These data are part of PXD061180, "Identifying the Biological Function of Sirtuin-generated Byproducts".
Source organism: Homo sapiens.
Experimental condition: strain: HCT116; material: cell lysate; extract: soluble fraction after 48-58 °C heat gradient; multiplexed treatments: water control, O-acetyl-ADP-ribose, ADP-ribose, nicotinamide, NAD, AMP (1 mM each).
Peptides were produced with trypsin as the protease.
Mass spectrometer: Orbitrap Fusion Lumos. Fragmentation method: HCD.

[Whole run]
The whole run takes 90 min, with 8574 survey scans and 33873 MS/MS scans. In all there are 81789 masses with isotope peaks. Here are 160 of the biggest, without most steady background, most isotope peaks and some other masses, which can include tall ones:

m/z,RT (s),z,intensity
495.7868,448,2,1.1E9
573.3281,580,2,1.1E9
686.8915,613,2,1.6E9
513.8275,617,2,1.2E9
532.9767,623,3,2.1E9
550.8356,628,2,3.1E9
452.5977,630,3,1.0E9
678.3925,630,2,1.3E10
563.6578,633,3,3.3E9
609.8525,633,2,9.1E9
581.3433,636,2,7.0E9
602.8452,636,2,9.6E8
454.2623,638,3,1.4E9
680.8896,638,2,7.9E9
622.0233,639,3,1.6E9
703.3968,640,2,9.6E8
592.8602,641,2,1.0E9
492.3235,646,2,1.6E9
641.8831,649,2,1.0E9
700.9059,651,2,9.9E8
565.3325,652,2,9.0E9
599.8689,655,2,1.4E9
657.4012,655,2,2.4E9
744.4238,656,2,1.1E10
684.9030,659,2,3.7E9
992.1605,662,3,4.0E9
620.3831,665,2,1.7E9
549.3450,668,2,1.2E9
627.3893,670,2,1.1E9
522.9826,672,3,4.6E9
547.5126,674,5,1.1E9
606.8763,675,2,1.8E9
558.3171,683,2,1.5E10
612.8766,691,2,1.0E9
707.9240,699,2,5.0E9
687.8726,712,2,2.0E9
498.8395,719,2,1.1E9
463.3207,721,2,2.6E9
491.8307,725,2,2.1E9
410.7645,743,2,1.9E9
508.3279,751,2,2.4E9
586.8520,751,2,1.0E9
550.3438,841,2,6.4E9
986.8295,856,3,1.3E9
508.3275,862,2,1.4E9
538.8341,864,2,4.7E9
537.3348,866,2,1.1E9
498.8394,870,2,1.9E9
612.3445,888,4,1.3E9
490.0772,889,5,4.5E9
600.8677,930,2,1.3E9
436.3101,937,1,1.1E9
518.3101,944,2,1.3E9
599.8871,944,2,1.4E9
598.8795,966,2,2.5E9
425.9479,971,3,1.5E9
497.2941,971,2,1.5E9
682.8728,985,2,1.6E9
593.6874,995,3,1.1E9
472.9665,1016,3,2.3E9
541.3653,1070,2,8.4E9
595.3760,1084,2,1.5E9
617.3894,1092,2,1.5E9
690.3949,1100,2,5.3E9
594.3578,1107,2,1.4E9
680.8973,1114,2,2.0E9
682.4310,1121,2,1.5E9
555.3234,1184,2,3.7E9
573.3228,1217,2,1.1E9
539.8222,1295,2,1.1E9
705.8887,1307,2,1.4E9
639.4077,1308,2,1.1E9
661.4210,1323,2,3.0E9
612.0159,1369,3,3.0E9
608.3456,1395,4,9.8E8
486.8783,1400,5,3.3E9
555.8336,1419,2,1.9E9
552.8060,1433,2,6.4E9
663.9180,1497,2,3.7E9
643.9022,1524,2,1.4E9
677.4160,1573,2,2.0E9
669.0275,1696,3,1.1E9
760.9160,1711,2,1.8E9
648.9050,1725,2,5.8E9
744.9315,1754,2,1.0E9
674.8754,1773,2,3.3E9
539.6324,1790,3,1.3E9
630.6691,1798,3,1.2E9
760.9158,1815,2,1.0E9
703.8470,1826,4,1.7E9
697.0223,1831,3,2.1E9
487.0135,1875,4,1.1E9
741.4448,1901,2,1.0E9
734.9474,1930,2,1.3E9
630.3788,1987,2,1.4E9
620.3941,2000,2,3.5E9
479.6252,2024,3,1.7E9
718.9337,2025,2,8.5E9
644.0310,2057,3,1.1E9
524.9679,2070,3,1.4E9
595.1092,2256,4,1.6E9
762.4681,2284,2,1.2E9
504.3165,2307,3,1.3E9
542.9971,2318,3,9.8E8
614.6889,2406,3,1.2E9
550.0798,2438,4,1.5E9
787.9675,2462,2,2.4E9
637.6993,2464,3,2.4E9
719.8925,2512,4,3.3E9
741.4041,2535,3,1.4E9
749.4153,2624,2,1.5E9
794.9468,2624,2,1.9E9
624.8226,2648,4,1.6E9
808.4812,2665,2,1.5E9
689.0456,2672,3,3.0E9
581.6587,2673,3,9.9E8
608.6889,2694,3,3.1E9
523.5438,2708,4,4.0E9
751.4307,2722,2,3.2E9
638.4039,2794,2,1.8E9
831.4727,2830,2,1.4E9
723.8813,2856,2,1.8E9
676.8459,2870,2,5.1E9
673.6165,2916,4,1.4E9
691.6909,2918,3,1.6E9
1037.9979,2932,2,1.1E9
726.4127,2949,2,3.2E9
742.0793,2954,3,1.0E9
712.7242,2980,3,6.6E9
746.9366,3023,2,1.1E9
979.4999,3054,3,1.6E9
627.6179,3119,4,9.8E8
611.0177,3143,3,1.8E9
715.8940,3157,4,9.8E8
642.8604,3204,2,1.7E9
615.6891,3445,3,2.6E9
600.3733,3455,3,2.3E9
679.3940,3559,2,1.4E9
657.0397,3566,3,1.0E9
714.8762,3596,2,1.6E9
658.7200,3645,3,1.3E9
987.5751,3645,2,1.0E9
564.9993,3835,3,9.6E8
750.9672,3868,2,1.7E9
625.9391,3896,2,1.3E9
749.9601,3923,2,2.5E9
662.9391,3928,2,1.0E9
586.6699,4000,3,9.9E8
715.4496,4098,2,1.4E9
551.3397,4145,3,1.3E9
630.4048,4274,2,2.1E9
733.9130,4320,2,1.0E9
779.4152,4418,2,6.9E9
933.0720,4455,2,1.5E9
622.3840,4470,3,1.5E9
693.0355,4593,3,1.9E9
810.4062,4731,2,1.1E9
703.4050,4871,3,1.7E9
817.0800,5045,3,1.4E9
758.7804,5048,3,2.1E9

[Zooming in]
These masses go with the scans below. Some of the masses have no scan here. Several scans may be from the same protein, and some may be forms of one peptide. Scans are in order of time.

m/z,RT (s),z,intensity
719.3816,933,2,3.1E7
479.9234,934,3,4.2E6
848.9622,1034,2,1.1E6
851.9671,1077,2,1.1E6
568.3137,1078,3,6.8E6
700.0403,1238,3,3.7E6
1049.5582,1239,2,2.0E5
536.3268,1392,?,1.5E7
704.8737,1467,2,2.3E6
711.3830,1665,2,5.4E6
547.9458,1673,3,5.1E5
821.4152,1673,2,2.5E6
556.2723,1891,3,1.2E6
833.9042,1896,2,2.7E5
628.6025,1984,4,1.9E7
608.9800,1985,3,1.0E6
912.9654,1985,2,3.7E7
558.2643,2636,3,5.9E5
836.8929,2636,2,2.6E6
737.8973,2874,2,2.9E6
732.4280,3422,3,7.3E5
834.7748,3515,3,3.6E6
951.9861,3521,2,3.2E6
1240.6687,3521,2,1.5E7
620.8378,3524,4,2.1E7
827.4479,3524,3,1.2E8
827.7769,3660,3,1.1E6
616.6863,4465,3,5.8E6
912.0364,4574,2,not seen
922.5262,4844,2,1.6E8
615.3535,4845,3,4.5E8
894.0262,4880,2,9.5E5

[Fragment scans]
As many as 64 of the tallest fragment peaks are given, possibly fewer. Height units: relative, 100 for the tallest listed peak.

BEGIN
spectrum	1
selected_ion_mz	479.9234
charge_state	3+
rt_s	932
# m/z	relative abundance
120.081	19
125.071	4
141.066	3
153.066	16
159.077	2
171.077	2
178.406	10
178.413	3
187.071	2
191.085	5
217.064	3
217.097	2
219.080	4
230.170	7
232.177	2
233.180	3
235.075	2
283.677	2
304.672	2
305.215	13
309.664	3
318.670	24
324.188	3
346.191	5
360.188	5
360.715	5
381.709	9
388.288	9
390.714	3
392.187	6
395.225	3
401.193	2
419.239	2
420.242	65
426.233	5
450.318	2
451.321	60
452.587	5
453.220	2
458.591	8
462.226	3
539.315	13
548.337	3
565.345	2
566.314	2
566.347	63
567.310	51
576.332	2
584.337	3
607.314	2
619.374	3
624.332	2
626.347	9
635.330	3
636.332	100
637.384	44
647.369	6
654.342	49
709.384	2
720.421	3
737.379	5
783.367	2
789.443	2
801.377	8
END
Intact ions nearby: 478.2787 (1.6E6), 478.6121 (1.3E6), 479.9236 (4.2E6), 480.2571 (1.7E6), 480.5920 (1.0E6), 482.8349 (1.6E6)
Candidate sequences:
  [TMTpro]-DFSM[Oxidation]ADK[TMTpro]: 99%
Ion assignments: 120.081: immonium F, 159.077: int AD-CO, 187.071: int AD, 191.085: int M[Oxidation]A-CO, 217.064: int SM[Oxidation]-H2O, 219.080: int M[Oxidation]A, 235.075: int SM[Oxidation], 283.677: y2^2, 305.215: tag ion, 420.242: b1, 451.321: y1, 458.591: parent-CH4SO^3, 539.315: a2, 548.337: y2-H2O, 566.347: y2, 567.310: b2, 619.374: y3-H2O, 626.347: a3, 636.332: b3-H2O, 637.384: y3, 654.342: b3, 720.421: y4-CH4SO, 737.379: b4-CH4SO, 783.367: b4-H2O, 801.377: b4

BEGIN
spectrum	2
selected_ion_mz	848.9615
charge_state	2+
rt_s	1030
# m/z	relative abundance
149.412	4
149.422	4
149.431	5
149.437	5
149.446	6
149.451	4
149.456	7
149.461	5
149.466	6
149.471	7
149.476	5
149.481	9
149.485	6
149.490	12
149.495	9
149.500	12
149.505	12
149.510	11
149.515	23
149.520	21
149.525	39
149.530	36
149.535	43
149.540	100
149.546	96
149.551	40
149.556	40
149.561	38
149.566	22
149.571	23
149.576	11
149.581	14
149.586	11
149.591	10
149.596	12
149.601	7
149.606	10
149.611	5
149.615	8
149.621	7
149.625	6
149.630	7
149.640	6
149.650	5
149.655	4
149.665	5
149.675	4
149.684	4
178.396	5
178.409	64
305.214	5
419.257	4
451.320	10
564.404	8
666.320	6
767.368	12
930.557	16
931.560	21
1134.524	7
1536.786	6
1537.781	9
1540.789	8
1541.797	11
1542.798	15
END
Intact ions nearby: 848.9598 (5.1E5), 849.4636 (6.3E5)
Candidate sequences:
  [TMTpro]-NC[Carbamidomethyl]STPGPDIK[TMTpro]: 90%
Ion assignments: 305.214: tag ion, 419.257: b1, 451.320: y1, 564.404: y2, 666.320: b3, 767.368: b4, 930.557: y6

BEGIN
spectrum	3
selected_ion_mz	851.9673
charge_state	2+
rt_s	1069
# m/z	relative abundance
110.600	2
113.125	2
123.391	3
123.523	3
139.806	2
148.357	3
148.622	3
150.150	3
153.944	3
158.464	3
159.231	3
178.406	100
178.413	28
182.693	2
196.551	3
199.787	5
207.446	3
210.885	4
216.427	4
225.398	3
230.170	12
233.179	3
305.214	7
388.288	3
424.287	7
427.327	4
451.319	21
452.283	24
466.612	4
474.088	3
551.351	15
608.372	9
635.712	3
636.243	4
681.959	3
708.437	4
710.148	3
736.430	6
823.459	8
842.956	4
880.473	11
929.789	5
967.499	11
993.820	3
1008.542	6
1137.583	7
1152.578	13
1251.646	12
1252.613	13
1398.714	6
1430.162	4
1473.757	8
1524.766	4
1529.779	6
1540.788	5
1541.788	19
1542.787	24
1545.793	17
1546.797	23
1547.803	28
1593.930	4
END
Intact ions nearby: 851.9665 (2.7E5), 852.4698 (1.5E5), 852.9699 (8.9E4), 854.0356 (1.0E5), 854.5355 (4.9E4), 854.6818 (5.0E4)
Candidate sequences:
  [TMTpro]-FVGQSGQEDK[TMTpro]: 99%
Ion assignments: 305.214: tag ion, 424.287: a1, 451.319: y1, 452.283: b1, 551.351: b2, 608.372: b3, 708.437: a4, 736.430: b4, 823.459: b5, 842.956: parent-H2O^2, 967.499: y6, 1008.542: b7, 1137.583: b8, 1152.578: y8, 1251.646: y9, 1252.613: b9

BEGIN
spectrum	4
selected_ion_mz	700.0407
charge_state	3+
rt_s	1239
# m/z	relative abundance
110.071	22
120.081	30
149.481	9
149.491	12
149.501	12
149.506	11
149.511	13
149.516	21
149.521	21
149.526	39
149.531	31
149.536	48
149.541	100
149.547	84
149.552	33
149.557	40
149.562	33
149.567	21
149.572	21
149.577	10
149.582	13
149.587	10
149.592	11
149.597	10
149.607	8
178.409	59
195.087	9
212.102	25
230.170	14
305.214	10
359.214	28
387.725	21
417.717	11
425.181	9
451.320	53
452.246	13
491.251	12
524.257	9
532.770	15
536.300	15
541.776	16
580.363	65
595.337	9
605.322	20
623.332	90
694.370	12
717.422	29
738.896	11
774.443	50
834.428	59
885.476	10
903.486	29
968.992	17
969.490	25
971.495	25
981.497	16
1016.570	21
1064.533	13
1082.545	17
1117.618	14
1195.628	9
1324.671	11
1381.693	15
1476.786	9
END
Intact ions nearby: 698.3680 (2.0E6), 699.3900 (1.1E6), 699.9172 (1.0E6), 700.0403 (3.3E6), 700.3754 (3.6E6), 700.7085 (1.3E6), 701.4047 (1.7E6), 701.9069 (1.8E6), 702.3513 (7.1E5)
Candidate sequences:
  [TMTpro]-GSSSPNFTLEGHEK[TMTpro]: 99%
Ion assignments: 110.071: immonium H, 120.081: immonium F, 195.087: int GH, 212.102: int PN, 305.214: tag ion, 359.214: y3^2, 387.725: y4^2, 451.320: y1, 452.246: y5^2, 491.251: int FTLE, 536.300: b3, 580.363: y2, 595.337: a4, 605.322: b4-H2O, 623.332: b4, 694.370: parent-NH3^3, 717.422: y3, 774.443: y4, 834.428: b6, 885.476: y5-H2O, 903.486: y5, 981.497: b7, 1016.570: y6, 1064.533: b8-H2O, 1082.545: b8, 1117.618: y7, 1195.628: b9, 1324.671: b10, 1381.693: b11

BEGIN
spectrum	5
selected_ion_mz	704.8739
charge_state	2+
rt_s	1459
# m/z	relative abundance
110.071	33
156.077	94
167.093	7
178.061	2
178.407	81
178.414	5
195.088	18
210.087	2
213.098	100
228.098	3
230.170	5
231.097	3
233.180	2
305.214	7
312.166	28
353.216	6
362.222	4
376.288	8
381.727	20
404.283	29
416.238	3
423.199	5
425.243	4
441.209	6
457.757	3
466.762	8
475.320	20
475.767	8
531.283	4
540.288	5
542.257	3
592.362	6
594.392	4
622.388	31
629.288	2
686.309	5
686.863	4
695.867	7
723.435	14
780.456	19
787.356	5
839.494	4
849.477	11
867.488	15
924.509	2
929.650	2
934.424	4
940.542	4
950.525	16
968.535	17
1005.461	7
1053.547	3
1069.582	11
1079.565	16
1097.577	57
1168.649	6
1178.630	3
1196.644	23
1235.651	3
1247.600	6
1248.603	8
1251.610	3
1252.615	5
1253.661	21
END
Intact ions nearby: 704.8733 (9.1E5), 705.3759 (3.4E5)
Candidate sequences:
  [TMTpro]-VAFTGSTEVGH: 99%
Ion assignments: 110.071: immonium H, 156.077: y1, 195.088: y2-H2O, 213.098: y2, 231.097: int TE, 305.214: tag ion, 312.166: y3, 376.288: a1, 404.283: b1, 423.199: y4-H2O, 441.209: y4, 475.320: b2, 542.257: y5, 594.392: a3, 622.388: b3, 629.288: y6, 686.309: y7, 695.867: parent-H2O^2, 723.435: b4, 780.456: b5, 787.356: y8, 839.494: a6, 849.477: b6-H2O, 867.488: b6, 934.424: y9, 940.542: a7, 950.525: b7-H2O, 968.535: b7, 1005.461: y10, 1069.582: a8, 1079.565: b8-H2O, 1097.577: b8, 1168.649: a9, 1178.630: b9-H2O, 1196.644: b9, 1235.651: b10-H2O, 1253.661: b10

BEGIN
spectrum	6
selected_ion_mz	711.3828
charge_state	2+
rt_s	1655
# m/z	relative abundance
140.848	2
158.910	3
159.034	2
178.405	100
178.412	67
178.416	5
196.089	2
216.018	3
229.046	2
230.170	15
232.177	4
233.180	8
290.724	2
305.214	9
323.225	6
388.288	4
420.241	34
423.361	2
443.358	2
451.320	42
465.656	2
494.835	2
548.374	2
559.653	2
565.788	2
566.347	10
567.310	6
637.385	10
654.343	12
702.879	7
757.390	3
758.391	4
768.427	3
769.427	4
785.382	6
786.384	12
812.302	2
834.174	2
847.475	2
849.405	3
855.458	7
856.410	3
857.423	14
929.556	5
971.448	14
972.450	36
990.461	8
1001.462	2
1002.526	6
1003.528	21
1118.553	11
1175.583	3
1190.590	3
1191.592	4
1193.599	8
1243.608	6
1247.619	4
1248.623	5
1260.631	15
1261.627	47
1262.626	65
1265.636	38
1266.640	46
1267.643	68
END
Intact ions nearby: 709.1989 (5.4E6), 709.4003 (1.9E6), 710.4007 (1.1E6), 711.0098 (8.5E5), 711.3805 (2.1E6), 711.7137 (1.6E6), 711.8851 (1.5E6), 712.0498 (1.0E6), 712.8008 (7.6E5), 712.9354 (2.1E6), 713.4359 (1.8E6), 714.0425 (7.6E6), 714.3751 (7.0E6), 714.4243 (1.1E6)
Compared with scan 1, the neutral mass is about 16.00 Da lighter. Shared peaks include scan 1's b1, b2, b3, y1, y2 and y3. Shifted by that mass: that scan's b4 to 785.382.
Candidate sequences:
  [TMTpro]-DFSMADK[TMTpro]: 99%
Ion assignments: 305.214: tag ion, 420.241: b1, 451.320: y1, 566.347: y2, 567.310: b2, 637.385: y3, 654.343: b3, 757.390: a4, 768.427: y4, 785.382: b4, 855.458: y5, 971.448: b6, 1002.526: y6

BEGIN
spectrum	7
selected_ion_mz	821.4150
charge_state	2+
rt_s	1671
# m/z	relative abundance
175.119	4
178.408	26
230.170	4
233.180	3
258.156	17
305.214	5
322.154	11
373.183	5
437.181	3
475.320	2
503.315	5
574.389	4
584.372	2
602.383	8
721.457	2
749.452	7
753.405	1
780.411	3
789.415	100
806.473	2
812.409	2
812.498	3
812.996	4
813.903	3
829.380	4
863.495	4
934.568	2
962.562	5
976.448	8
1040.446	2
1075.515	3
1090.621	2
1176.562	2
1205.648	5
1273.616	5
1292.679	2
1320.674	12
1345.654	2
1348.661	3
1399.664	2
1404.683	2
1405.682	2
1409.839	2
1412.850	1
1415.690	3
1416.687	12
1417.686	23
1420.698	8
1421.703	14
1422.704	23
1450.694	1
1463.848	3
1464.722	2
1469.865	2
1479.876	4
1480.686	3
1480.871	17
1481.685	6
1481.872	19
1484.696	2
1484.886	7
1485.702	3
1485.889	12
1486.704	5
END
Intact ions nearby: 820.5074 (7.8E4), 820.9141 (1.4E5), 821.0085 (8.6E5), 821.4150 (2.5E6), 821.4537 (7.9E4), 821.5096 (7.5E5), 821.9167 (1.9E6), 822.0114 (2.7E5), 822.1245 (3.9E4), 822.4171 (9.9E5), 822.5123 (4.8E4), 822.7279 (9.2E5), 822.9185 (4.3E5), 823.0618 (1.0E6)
Candidate sequences:
  [TMTpro]-PTVFGGVQDDM[Oxidation]R: 99%
Ion assignments: 175.119: y1, 258.156: y2-CH4SO, 305.214: tag ion, 322.154: y2, 373.183: y3-CH4SO, 437.181: y3, 475.320: a2, 503.315: b2, 574.389: a3, 584.372: b3-H2O, 602.383: b3, 721.457: a4, 749.452: b4, 789.415: parent-CH4SO^2, 806.473: b5, 812.409: parent-H2O^2, 829.380: y8-CH4SO, 863.495: b6, 934.568: a7, 962.562: b7, 976.448: y9-CH4SO, 1040.446: y9, 1075.515: y10-CH4SO, 1090.621: b8, 1176.562: y11-CH4SO, 1205.648: b9, 1292.679: a10, 1320.674: b10, 1450.694: b11-NH3

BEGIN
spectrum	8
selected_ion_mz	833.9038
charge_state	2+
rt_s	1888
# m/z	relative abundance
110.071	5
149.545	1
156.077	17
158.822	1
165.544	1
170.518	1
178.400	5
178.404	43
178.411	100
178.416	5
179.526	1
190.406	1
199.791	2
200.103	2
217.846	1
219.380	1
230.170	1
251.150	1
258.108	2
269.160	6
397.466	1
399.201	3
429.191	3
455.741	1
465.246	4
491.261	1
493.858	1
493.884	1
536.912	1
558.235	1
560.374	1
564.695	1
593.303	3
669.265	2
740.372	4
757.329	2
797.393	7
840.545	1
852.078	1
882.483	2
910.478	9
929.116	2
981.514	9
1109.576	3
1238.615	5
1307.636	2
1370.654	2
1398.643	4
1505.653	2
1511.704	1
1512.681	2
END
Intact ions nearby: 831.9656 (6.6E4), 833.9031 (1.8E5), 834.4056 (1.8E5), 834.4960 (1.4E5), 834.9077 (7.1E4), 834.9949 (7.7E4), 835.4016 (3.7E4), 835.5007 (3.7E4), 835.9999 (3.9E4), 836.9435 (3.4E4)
Candidate sequences:
  [TMTpro]-C[Carbamidomethyl]QFGLAQEC[Carbamidomethyl]LH: 99%
Ion assignments: 110.071: immonium H, 156.077: y1, 251.150: y2-H2O, 269.160: y2, 429.191: y3, 465.246: b1, 558.235: y4, 593.303: b2, 669.265: y5-NH3, 740.372: b3, 757.329: y6, 797.393: b4, 882.483: a5, 910.478: b5, 981.514: b6, 1109.576: b7, 1238.615: b8, 1370.654: a9, 1398.643: b9

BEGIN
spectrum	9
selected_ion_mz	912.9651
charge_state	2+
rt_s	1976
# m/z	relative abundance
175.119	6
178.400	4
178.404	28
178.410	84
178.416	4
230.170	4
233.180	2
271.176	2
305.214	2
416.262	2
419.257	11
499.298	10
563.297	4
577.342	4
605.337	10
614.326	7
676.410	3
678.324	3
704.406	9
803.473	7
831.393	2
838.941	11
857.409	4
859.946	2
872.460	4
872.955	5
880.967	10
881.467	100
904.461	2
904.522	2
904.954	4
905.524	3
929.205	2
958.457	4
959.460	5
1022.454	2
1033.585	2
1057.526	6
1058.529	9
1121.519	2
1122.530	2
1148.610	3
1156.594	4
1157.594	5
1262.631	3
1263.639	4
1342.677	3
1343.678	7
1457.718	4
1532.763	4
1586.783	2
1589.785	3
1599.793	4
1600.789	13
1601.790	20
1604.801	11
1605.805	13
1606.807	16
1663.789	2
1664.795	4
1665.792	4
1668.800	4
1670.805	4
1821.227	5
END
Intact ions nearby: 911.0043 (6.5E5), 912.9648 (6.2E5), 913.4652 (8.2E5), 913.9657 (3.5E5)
Candidate sequences:
  [TMTpro]-NWVVTGADDM[Oxidation]QIR: 90%
Ion assignments: 175.119: y1, 271.176: y2-NH3, 305.214: tag ion, 416.262: y3, 419.257: b1, 499.298: y4-CH4SO, 563.297: y4, 577.342: a2, 605.337: b2, 614.326: y5-CH4SO, 676.410: a3, 678.324: y5, 704.406: b3, 803.473: b4, 857.409: y8-CH4SO, 880.967: parent-CH4SO^2, 904.522: b5, 958.457: y9-CH4SO, 959.460: y9-CH4SO iso1, 1022.454: y9, 1057.526: y10-CH4SO, 1121.519: y10, 1122.530: y10 iso1, 1156.594: y11-CH4SO, 1157.594: y11-CH4SO iso1, 1262.631: b9, 1342.677: y12-CH4SO

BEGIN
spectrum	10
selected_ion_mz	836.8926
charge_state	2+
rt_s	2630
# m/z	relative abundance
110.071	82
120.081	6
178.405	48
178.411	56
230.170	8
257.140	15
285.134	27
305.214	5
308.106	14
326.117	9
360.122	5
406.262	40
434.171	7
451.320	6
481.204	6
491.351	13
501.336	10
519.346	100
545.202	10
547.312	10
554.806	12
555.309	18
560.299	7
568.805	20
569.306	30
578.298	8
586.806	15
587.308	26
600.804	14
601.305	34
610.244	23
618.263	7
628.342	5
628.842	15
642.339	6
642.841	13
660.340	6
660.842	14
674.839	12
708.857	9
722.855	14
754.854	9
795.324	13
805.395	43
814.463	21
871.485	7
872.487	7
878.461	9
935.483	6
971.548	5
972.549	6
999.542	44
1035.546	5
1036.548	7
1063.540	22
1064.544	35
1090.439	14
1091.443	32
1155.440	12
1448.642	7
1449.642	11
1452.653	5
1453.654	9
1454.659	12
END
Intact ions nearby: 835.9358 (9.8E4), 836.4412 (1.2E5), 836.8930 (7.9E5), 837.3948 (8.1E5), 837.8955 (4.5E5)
Candidate sequences:
  [TMTpro]-TIPM[Oxidation]DGQHFC[Carbamidomethyl]F: 98%
Ion assignments: 110.071: immonium H, 120.081: immonium F, 305.214: tag ion, 308.106: y2-H2O, 326.117: y2, 360.122: int PM[Oxidation]D, 406.262: b1, 491.351: a2, 501.336: b2-H2O, 519.346: b2, 545.202: int PM[Oxidation]DGQ, 600.804: b8^2, 610.244: y4, 795.324: y6, 814.463: b5-CH4SO, 871.485: b6-CH4SO, 872.487: b6-CH4SO iso1, 878.461: b5, 935.483: b6, 999.542: b7-CH4SO, 1035.546: a7, 1036.548: a7 iso1, 1063.540: b7, 1090.439: y9-CH4SO

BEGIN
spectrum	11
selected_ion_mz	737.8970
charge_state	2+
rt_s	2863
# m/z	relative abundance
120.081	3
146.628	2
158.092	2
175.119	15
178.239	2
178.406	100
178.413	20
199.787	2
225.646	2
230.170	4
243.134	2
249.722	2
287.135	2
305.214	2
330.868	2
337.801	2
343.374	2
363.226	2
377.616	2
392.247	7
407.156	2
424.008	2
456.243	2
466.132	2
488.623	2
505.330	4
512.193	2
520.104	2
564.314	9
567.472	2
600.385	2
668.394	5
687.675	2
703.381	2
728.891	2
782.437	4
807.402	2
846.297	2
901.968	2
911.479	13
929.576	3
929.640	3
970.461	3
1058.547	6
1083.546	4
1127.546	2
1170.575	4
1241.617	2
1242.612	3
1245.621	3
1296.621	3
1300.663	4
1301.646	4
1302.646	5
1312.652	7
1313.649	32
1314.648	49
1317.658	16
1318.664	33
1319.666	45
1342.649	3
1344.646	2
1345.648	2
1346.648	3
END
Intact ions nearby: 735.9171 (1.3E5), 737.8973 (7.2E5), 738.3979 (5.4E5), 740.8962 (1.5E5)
Candidate sequences:
  [TMTpro]-SIYNEFLER: 99%
Ion assignments: 120.081: immonium F, 158.092: y1-NH3, 175.119: y1, 287.135: y2-NH3, 305.214: tag ion, 392.247: b1, 505.330: b2, 564.314: y4, 668.394: b3, 728.891: parent-H2O^2, 782.437: b4, 807.402: y6, 911.479: b5, 970.461: y7, 1058.547: b6, 1083.546: y8, 1300.663: b8

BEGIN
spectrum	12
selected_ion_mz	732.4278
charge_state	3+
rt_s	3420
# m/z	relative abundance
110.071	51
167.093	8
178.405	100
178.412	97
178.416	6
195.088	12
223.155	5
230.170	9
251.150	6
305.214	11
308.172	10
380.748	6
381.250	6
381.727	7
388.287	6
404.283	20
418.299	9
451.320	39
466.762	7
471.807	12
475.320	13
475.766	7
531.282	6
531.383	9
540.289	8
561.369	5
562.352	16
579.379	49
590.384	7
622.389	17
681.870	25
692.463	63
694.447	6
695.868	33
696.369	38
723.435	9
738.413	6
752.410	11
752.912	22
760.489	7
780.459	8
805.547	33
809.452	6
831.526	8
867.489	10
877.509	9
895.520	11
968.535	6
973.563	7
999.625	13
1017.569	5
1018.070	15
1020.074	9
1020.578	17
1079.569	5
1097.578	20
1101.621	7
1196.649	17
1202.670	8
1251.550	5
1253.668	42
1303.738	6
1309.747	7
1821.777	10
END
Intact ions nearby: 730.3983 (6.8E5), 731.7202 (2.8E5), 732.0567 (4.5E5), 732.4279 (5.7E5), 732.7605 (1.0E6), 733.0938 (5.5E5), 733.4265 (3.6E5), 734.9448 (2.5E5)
Compared with scan 5, the neutral mass is about 786.53 Da heavier. The peaks in common include that scan's b3, b4, b5, b6, b7, b8, b9 and b10. Moved by the same mass: that scan's y2 to 999.625 (y6 here).
Candidate sequences:
  [TMTpro]-VAFTGSTEVGHLIQK[TMTpro]: 99%
Ion assignments: 110.071: immonium H, 167.093: int GH-CO, 195.088: int GH, 223.155: int HL-CO, 251.150: int HL, 305.214: tag ion, 308.172: int GHL, 404.283: b1, 451.320: y1, 471.807: y5^2, 475.320: b2, 561.369: y2-H2O, 562.352: y2-NH3, 579.379: y2, 622.389: b3, 692.463: y3, 695.868: b11^2, 696.369: b11^2 iso1, 723.435: b4, 752.410: b12^2, 780.459: b5, 805.547: y4, 867.489: b6, 968.535: b7, 999.625: y6, 1079.569: b8-H2O, 1097.578: b8, 1196.649: b9, 1253.668: b10
Further peaks fit a co-eluting peptide: [TMTpro]-LATLGALETEGTDGHTFR [z=3] - 590.384: b3, 760.489: b5, 831.526: b6, 1303.738: b10

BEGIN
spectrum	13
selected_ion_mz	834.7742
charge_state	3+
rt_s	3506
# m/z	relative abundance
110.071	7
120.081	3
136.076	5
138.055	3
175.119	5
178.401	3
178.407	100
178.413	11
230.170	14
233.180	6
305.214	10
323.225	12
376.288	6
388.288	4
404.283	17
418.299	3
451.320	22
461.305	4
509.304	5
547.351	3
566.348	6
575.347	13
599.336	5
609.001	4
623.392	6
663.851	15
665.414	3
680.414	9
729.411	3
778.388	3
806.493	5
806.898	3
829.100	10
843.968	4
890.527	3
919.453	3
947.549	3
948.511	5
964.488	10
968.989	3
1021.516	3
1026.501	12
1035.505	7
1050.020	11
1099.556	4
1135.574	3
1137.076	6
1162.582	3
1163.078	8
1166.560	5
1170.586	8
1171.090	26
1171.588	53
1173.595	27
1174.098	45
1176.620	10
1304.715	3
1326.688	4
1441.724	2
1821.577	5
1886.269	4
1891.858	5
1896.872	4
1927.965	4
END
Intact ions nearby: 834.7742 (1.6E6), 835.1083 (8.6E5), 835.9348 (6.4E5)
Candidate sequences: not identified

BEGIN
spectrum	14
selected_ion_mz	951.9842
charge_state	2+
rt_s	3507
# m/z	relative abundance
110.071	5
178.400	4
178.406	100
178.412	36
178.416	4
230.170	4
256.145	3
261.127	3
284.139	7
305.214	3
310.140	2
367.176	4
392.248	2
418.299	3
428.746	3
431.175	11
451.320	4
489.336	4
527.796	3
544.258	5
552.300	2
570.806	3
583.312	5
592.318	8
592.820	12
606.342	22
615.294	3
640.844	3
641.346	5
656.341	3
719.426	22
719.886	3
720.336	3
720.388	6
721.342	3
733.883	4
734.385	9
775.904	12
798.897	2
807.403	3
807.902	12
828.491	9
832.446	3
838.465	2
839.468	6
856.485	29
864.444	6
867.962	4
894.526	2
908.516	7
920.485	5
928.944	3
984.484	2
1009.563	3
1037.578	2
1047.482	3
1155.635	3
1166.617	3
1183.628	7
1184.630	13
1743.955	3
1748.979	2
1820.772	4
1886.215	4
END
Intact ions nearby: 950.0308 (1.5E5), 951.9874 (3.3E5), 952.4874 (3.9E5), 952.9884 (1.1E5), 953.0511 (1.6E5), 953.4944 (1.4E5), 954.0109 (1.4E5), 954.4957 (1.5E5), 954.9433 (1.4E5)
Candidate sequences:
  [TMTpro]-SVDLHPTEPWM[Oxidation]LAS: 98%
Ion assignments: 110.071: immonium H, 305.214: tag ion, 392.248: b1, 431.175: int PWM[Oxidation], 527.796: b7^2, 544.258: int PWM[Oxidation]L, 583.312: b8-H2O^2, 592.318: b8^2, 606.342: b3, 615.294: int PWM[Oxidation]LA, 640.844: b9^2, 656.341: y6-CH4SO, 719.426: b4, 720.336: y6, 733.883: b10^2, 807.403: b11^2, 828.491: a5, 856.485: b5, 1047.482: y9, 1155.635: a8, 1183.628: b8

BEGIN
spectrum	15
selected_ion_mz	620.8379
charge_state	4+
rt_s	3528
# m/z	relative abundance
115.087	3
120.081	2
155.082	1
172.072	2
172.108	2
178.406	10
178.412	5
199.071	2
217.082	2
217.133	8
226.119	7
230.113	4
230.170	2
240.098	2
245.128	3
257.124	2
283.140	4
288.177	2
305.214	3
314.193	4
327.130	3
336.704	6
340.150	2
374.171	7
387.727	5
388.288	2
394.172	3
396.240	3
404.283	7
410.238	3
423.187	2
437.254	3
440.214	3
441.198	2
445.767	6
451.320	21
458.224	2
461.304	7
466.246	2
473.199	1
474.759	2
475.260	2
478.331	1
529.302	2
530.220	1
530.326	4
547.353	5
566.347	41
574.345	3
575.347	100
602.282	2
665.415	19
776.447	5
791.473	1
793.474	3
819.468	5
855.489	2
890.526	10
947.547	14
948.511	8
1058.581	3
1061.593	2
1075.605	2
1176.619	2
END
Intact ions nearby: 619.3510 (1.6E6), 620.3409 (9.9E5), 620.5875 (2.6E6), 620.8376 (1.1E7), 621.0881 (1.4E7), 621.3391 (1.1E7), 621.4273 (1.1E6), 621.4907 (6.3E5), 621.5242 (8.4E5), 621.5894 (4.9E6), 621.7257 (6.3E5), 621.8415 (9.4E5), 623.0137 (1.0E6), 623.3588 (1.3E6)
Candidate sequences:
  [TMTpro]-VGNPFELDTQQGPQVDK[TMTpro]: 99%
Ion assignments: 120.081: immonium F, 155.082: int GP, 172.072: int GN, 199.071: int DT-H2O, 217.082: int DT, 217.133: int PF-CO, 226.119: int PQ, 230.113: int TQ, 245.128: int PF, 257.124: int QQ, 283.140: int QGP, 305.214: tag ion, 374.171: int PFE, 404.283: b1, 437.254: y5-NH3^2, 440.214: int PQVD, 445.767: y5^2, 451.320: y1, 458.224: int LDTQ, 461.304: b2, 473.199: int DTQQ, 529.302: y7-H2O^2, 547.353: a3, 566.347: y2, 575.347: b3, 602.282: int PFELD, 665.415: y3, 776.447: y4-NH3, 791.473: a5, 793.474: y4, 819.468: b5, 890.526: y5, 947.547: y6, 948.511: b6, 1058.581: y7-NH3, 1061.593: b7, 1075.605: y7, 1176.619: b8

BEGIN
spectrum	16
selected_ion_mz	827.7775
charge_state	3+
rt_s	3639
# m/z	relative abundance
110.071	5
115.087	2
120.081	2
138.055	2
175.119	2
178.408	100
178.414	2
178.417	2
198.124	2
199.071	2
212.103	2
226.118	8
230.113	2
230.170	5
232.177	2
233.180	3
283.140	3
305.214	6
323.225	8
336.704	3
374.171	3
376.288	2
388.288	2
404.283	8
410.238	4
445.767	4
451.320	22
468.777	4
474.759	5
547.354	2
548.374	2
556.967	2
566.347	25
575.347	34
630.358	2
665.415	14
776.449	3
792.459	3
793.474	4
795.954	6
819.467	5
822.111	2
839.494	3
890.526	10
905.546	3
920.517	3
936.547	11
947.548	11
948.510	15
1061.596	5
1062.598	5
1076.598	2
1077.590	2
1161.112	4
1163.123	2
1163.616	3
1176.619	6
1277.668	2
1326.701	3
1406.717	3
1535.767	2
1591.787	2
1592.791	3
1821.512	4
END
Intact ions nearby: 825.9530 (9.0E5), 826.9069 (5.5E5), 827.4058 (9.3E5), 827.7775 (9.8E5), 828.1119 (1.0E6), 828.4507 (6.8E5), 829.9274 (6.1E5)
Relative to scan 15, the neutral mass is about 0.99 Da heavier. Shared peaks include scan 15's b8, y1, y2, y3, y4, y5, y5^2 and y6. Moved by the same mass: that scan's y7 to 1076.598.
Candidate sequences:
  [TMTpro]-VGNPFELDTQQ[Deamidated]GPQVDK[TMTpro]: 55%
  [TMTpro]-VGNPFELDTQ[Deamidated]QGPQVDK[TMTpro]: 40%
Ion assignments for the first candidate: 120.081: immonium F, 198.124: int PQ-CO, 212.103: int NP, 226.118: int PQ, 230.113: int TQ, 283.140: int GPQ, 305.214: tag ion, 374.171: int PFE, 376.288: a1, 404.283: b1, 445.767: y5^2, 451.320: y1, 547.354: a3, 566.347: y2, 575.347: b3, 665.415: y3, 776.449: y4-NH3, 793.474: y4, 819.467: b5, 890.526: y5, 920.517: a6, 947.548: y6, 948.510: b6, 1061.596: b7, 1062.598: b7 iso1, 1076.598: y7, 1176.619: b8, 1277.668: b9, 1591.787: b12, 1592.791: b12 iso1

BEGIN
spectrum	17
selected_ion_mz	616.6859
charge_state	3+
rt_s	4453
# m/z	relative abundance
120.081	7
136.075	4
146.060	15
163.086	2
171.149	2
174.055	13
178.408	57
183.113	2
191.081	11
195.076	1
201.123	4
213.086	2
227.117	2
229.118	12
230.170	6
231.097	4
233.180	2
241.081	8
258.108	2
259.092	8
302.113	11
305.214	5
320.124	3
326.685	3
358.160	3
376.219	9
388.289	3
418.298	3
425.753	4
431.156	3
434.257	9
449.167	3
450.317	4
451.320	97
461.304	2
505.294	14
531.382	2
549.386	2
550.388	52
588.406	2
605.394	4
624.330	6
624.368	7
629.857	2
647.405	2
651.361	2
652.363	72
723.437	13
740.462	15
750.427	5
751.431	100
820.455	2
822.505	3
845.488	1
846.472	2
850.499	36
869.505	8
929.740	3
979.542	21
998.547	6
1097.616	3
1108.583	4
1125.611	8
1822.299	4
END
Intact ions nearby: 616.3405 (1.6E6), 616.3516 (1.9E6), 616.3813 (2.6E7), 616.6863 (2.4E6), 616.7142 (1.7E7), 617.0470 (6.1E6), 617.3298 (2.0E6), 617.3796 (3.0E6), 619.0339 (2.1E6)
Candidate sequences:
  [TMTpro]-EAFVVEEW[Trp->Kynurenin]VK[TMTpro]: 90%
Ion assignments: 120.081: immonium F, 201.123: int VE-CO, 229.118: int VE, 231.097: int EE-CO, 241.081: int EE-H2O, 259.092: int EE, 302.113: int EW[Trp->Kynurenin]-H2O, 305.214: tag ion, 320.124: int EW[Trp->Kynurenin], 358.160: int VEE, 431.156: int EEW[Trp->Kynurenin]-H2O, 434.257: b1, 449.167: int EEW[Trp->Kynurenin], 451.320: y1, 505.294: b2, 550.388: y2, 624.368: a3, 652.363: b3, 723.437: y3-NH3, 740.462: y3, 751.431: b4, 822.505: a5, 850.499: b5, 869.505: y4, 979.542: b6, 998.547: y5, 1097.616: y6, 1108.583: b7

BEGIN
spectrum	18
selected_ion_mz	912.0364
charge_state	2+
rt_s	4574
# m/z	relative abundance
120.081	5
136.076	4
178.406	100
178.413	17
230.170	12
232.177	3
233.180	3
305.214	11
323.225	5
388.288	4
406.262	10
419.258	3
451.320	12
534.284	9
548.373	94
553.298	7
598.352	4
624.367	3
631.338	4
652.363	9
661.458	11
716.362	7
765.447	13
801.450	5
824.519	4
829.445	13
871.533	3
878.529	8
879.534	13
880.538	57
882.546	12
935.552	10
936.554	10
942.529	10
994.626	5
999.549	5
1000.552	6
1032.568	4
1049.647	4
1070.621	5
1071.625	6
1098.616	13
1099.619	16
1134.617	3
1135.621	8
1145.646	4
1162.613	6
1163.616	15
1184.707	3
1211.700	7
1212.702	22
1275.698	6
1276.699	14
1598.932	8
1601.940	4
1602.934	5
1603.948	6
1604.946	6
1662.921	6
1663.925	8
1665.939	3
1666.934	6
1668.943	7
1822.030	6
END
Candidate sequences:
  [TMTpro]-TM[Oxidation]YLLGYIPK[TMTpro]: 99%
Ion assignments: 136.076: immonium Y, 305.214: tag ion, 406.262: b1, 451.320: y1, 548.373: y2, 553.298: b2, 652.363: b3-CH4SO, 661.458: y3, 716.362: b3, 765.447: b4-CH4SO, 801.450: a4, 824.519: y4, 829.445: b4, 878.529: b5-CH4SO, 935.552: b6-CH4SO, 936.554: b6-CH4SO iso1, 942.529: b5, 994.626: y6, 999.549: b6, 1000.552: b6 iso1, 1098.616: b7-CH4SO, 1099.619: b7-CH4SO iso1, 1134.617: a7, 1162.613: b7, 1211.700: b8-CH4SO, 1275.698: b8

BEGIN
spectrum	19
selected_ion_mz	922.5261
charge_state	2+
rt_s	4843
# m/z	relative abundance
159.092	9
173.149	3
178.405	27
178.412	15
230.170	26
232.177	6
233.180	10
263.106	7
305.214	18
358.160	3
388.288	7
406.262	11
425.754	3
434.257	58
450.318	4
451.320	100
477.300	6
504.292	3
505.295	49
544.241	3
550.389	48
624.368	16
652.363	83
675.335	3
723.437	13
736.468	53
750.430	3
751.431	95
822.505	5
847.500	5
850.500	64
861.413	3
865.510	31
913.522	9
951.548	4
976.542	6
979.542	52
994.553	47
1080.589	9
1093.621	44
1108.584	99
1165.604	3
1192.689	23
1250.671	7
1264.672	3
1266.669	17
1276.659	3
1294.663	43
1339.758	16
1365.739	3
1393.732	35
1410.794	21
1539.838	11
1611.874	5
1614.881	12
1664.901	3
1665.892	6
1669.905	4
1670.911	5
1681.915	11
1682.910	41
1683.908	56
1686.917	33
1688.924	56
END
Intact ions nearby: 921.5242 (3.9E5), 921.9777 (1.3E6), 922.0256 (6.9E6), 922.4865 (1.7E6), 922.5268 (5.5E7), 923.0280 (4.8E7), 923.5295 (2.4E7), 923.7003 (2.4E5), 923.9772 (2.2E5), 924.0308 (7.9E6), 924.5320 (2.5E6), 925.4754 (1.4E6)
Relative to scan 17, the neutral mass is about 4.00 Da lighter. Recurring here: that scan's b2, b3, b4, b5, b6, b7, y1 and y2. Moved by the same mass: scan 17's y3 to 736.468, y4 to 865.510, y5 to 994.553, y6 to 1093.621.
Candidate sequences:
  [TMTpro]-EAFVVEEWVK[TMTpro]: 99%
Ion assignments: 159.092: immonium W, 305.214: tag ion, 358.160: int VEE, 406.262: a1, 434.257: b1, 451.320: y1, 477.300: a2, 505.295: b2, 544.241: int VEEW, 550.389: y2, 624.368: a3, 652.363: b3, 723.437: a4, 736.468: y3, 751.431: b4, 822.505: a5, 847.500: y4-H2O, 850.500: b5, 865.510: y4, 913.522: parent-H2O^2, 951.548: a6, 976.542: y5-H2O, 979.542: b6, 994.553: y5, 1080.589: a7, 1093.621: y6, 1108.584: b7, 1192.689: y7, 1266.669: a8, 1276.659: b8-H2O, 1294.663: b8, 1339.758: y8, 1365.739: a9, 1393.732: b9, 1410.794: y9

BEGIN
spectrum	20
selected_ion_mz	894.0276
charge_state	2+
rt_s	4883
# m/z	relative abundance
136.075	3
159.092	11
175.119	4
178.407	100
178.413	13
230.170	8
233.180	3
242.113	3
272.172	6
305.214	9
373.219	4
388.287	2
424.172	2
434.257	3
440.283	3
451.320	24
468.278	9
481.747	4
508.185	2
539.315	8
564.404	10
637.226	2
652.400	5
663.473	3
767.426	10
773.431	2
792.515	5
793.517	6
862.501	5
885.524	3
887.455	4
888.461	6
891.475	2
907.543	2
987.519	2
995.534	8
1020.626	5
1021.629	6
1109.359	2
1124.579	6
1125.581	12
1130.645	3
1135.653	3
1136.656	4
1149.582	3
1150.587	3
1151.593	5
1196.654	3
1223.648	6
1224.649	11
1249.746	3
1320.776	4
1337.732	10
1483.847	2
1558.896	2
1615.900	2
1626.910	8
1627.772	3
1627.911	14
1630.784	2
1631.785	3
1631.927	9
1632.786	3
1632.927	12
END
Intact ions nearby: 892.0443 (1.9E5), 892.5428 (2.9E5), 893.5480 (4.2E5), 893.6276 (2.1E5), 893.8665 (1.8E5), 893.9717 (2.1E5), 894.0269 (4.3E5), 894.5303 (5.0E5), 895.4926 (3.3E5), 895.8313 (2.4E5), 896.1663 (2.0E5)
Candidate sequences:
  [TMTpro]-YALDLDEVIK[TMTpro]: 99%
Ion assignments: 136.075: immonium Y, 305.214: tag ion, 440.283: a1, 451.320: y1, 468.278: b1, 539.315: b2, 564.404: y2, 652.400: b3, 663.473: y3, 767.426: b4, 792.515: y4, 862.501: b5-H2O, 907.543: y5, 995.534: b6, 1020.626: y6, 1021.629: y6 iso1, 1124.579: b7, 1135.653: y7, 1136.656: y7 iso1, 1223.648: b8

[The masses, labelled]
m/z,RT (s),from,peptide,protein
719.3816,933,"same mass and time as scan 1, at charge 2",[TMTpro]-DFSM[Oxidation]ADK[TMTpro],COPB2
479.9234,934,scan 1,[TMTpro]-DFSM[Oxidation]ADK[TMTpro],COPB2
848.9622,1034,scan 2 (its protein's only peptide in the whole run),[TMTpro]-NC[Carbamidomethyl]STPGPDIK[TMTpro],PARG (rests on one peptide)
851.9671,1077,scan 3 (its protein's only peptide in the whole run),[TMTpro]-FVGQSGQEDK[TMTpro],DDX54 (rests on one peptide)
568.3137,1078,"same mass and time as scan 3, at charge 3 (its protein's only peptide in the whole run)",[TMTpro]-FVGQSGQEDK[TMTpro],DDX54 (rests on one peptide)
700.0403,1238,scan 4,[TMTpro]-GSSSPNFTLEGHEK[TMTpro],COPB2
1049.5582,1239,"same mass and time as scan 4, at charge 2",[TMTpro]-GSSSPNFTLEGHEK[TMTpro],COPB2
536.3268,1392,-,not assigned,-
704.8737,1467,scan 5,[TMTpro]-VAFTGSTEVGH,ALDH1B1
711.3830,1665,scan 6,[TMTpro]-DFSMADK[TMTpro],COPB2
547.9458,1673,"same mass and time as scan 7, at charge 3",[TMTpro]-PTVFGGVQDDM[Oxidation]R,ALDH1B1
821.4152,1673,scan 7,[TMTpro]-PTVFGGVQDDM[Oxidation]R,ALDH1B1
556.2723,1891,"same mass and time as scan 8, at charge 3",[TMTpro]-C[Carbamidomethyl]QFGLAQEC[Carbamidomethyl]LH,COPB2
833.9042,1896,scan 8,[TMTpro]-C[Carbamidomethyl]QFGLAQEC[Carbamidomethyl]LH,COPB2
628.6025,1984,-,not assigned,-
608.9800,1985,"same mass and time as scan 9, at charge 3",[TMTpro]-NWVVTGADDM[Oxidation]QIR,COPB2
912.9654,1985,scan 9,[TMTpro]-NWVVTGADDM[Oxidation]QIR,COPB2
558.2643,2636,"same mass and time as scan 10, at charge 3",[TMTpro]-TIPM[Oxidation]DGQHFC[Carbamidomethyl]F,ALDH1B1
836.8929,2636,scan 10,[TMTpro]-TIPM[Oxidation]DGQHFC[Carbamidomethyl]F,ALDH1B1
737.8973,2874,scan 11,[TMTpro]-SIYNEFLER,ALDH1B1
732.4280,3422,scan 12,[TMTpro]-VAFTGSTEVGHLIQK[TMTpro],ALDH1B1
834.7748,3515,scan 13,not assigned,-
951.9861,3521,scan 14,[TMTpro]-SVDLHPTEPWM[Oxidation]LAS,COPB2
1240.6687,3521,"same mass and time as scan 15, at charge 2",[TMTpro]-VGNPFELDTQQGPQVDK[TMTpro],ALDH1B1
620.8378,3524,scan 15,[TMTpro]-VGNPFELDTQQGPQVDK[TMTpro],ALDH1B1
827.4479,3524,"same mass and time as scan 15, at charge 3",[TMTpro]-VGNPFELDTQQGPQVDK[TMTpro],ALDH1B1
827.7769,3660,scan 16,[TMTpro]-VGNPFELDTQQ[Deamidated]GPQVDK[TMTpro] (site uncertain),ALDH1B1
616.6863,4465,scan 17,[TMTpro]-EAFVVEEW[Trp->Kynurenin]VK[TMTpro],COPB2
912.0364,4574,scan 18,[TMTpro]-TM[Oxidation]YLLGYIPK[TMTpro],COPB2
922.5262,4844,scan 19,[TMTpro]-EAFVVEEWVK[TMTpro],COPB2
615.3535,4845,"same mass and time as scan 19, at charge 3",[TMTpro]-EAFVVEEWVK[TMTpro],COPB2
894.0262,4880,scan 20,[TMTpro]-YALDLDEVIK[TMTpro],ALDH1B1

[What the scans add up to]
- Scans 1, 4, 6, 8, 9, 14, 17, 18 and 19: 7 peptides of Coatomer subunit beta' (COPB2, P35606). These scans cover residues 20-33, 70-82, 173-186, 560-569, 602-608, 681-691 and 803-812 of its 906 residues.
- Scans 5, 7, 10, 11, 12, 15, 16 and 20: 7 peptides of Aldehyde dehydrogenase X, mitochondrial (ALDH1B1, P30837). These scans cover residues 135-144, 160-170, 258-272, 330-338, 348-364 and 400-411 of its 517 residues.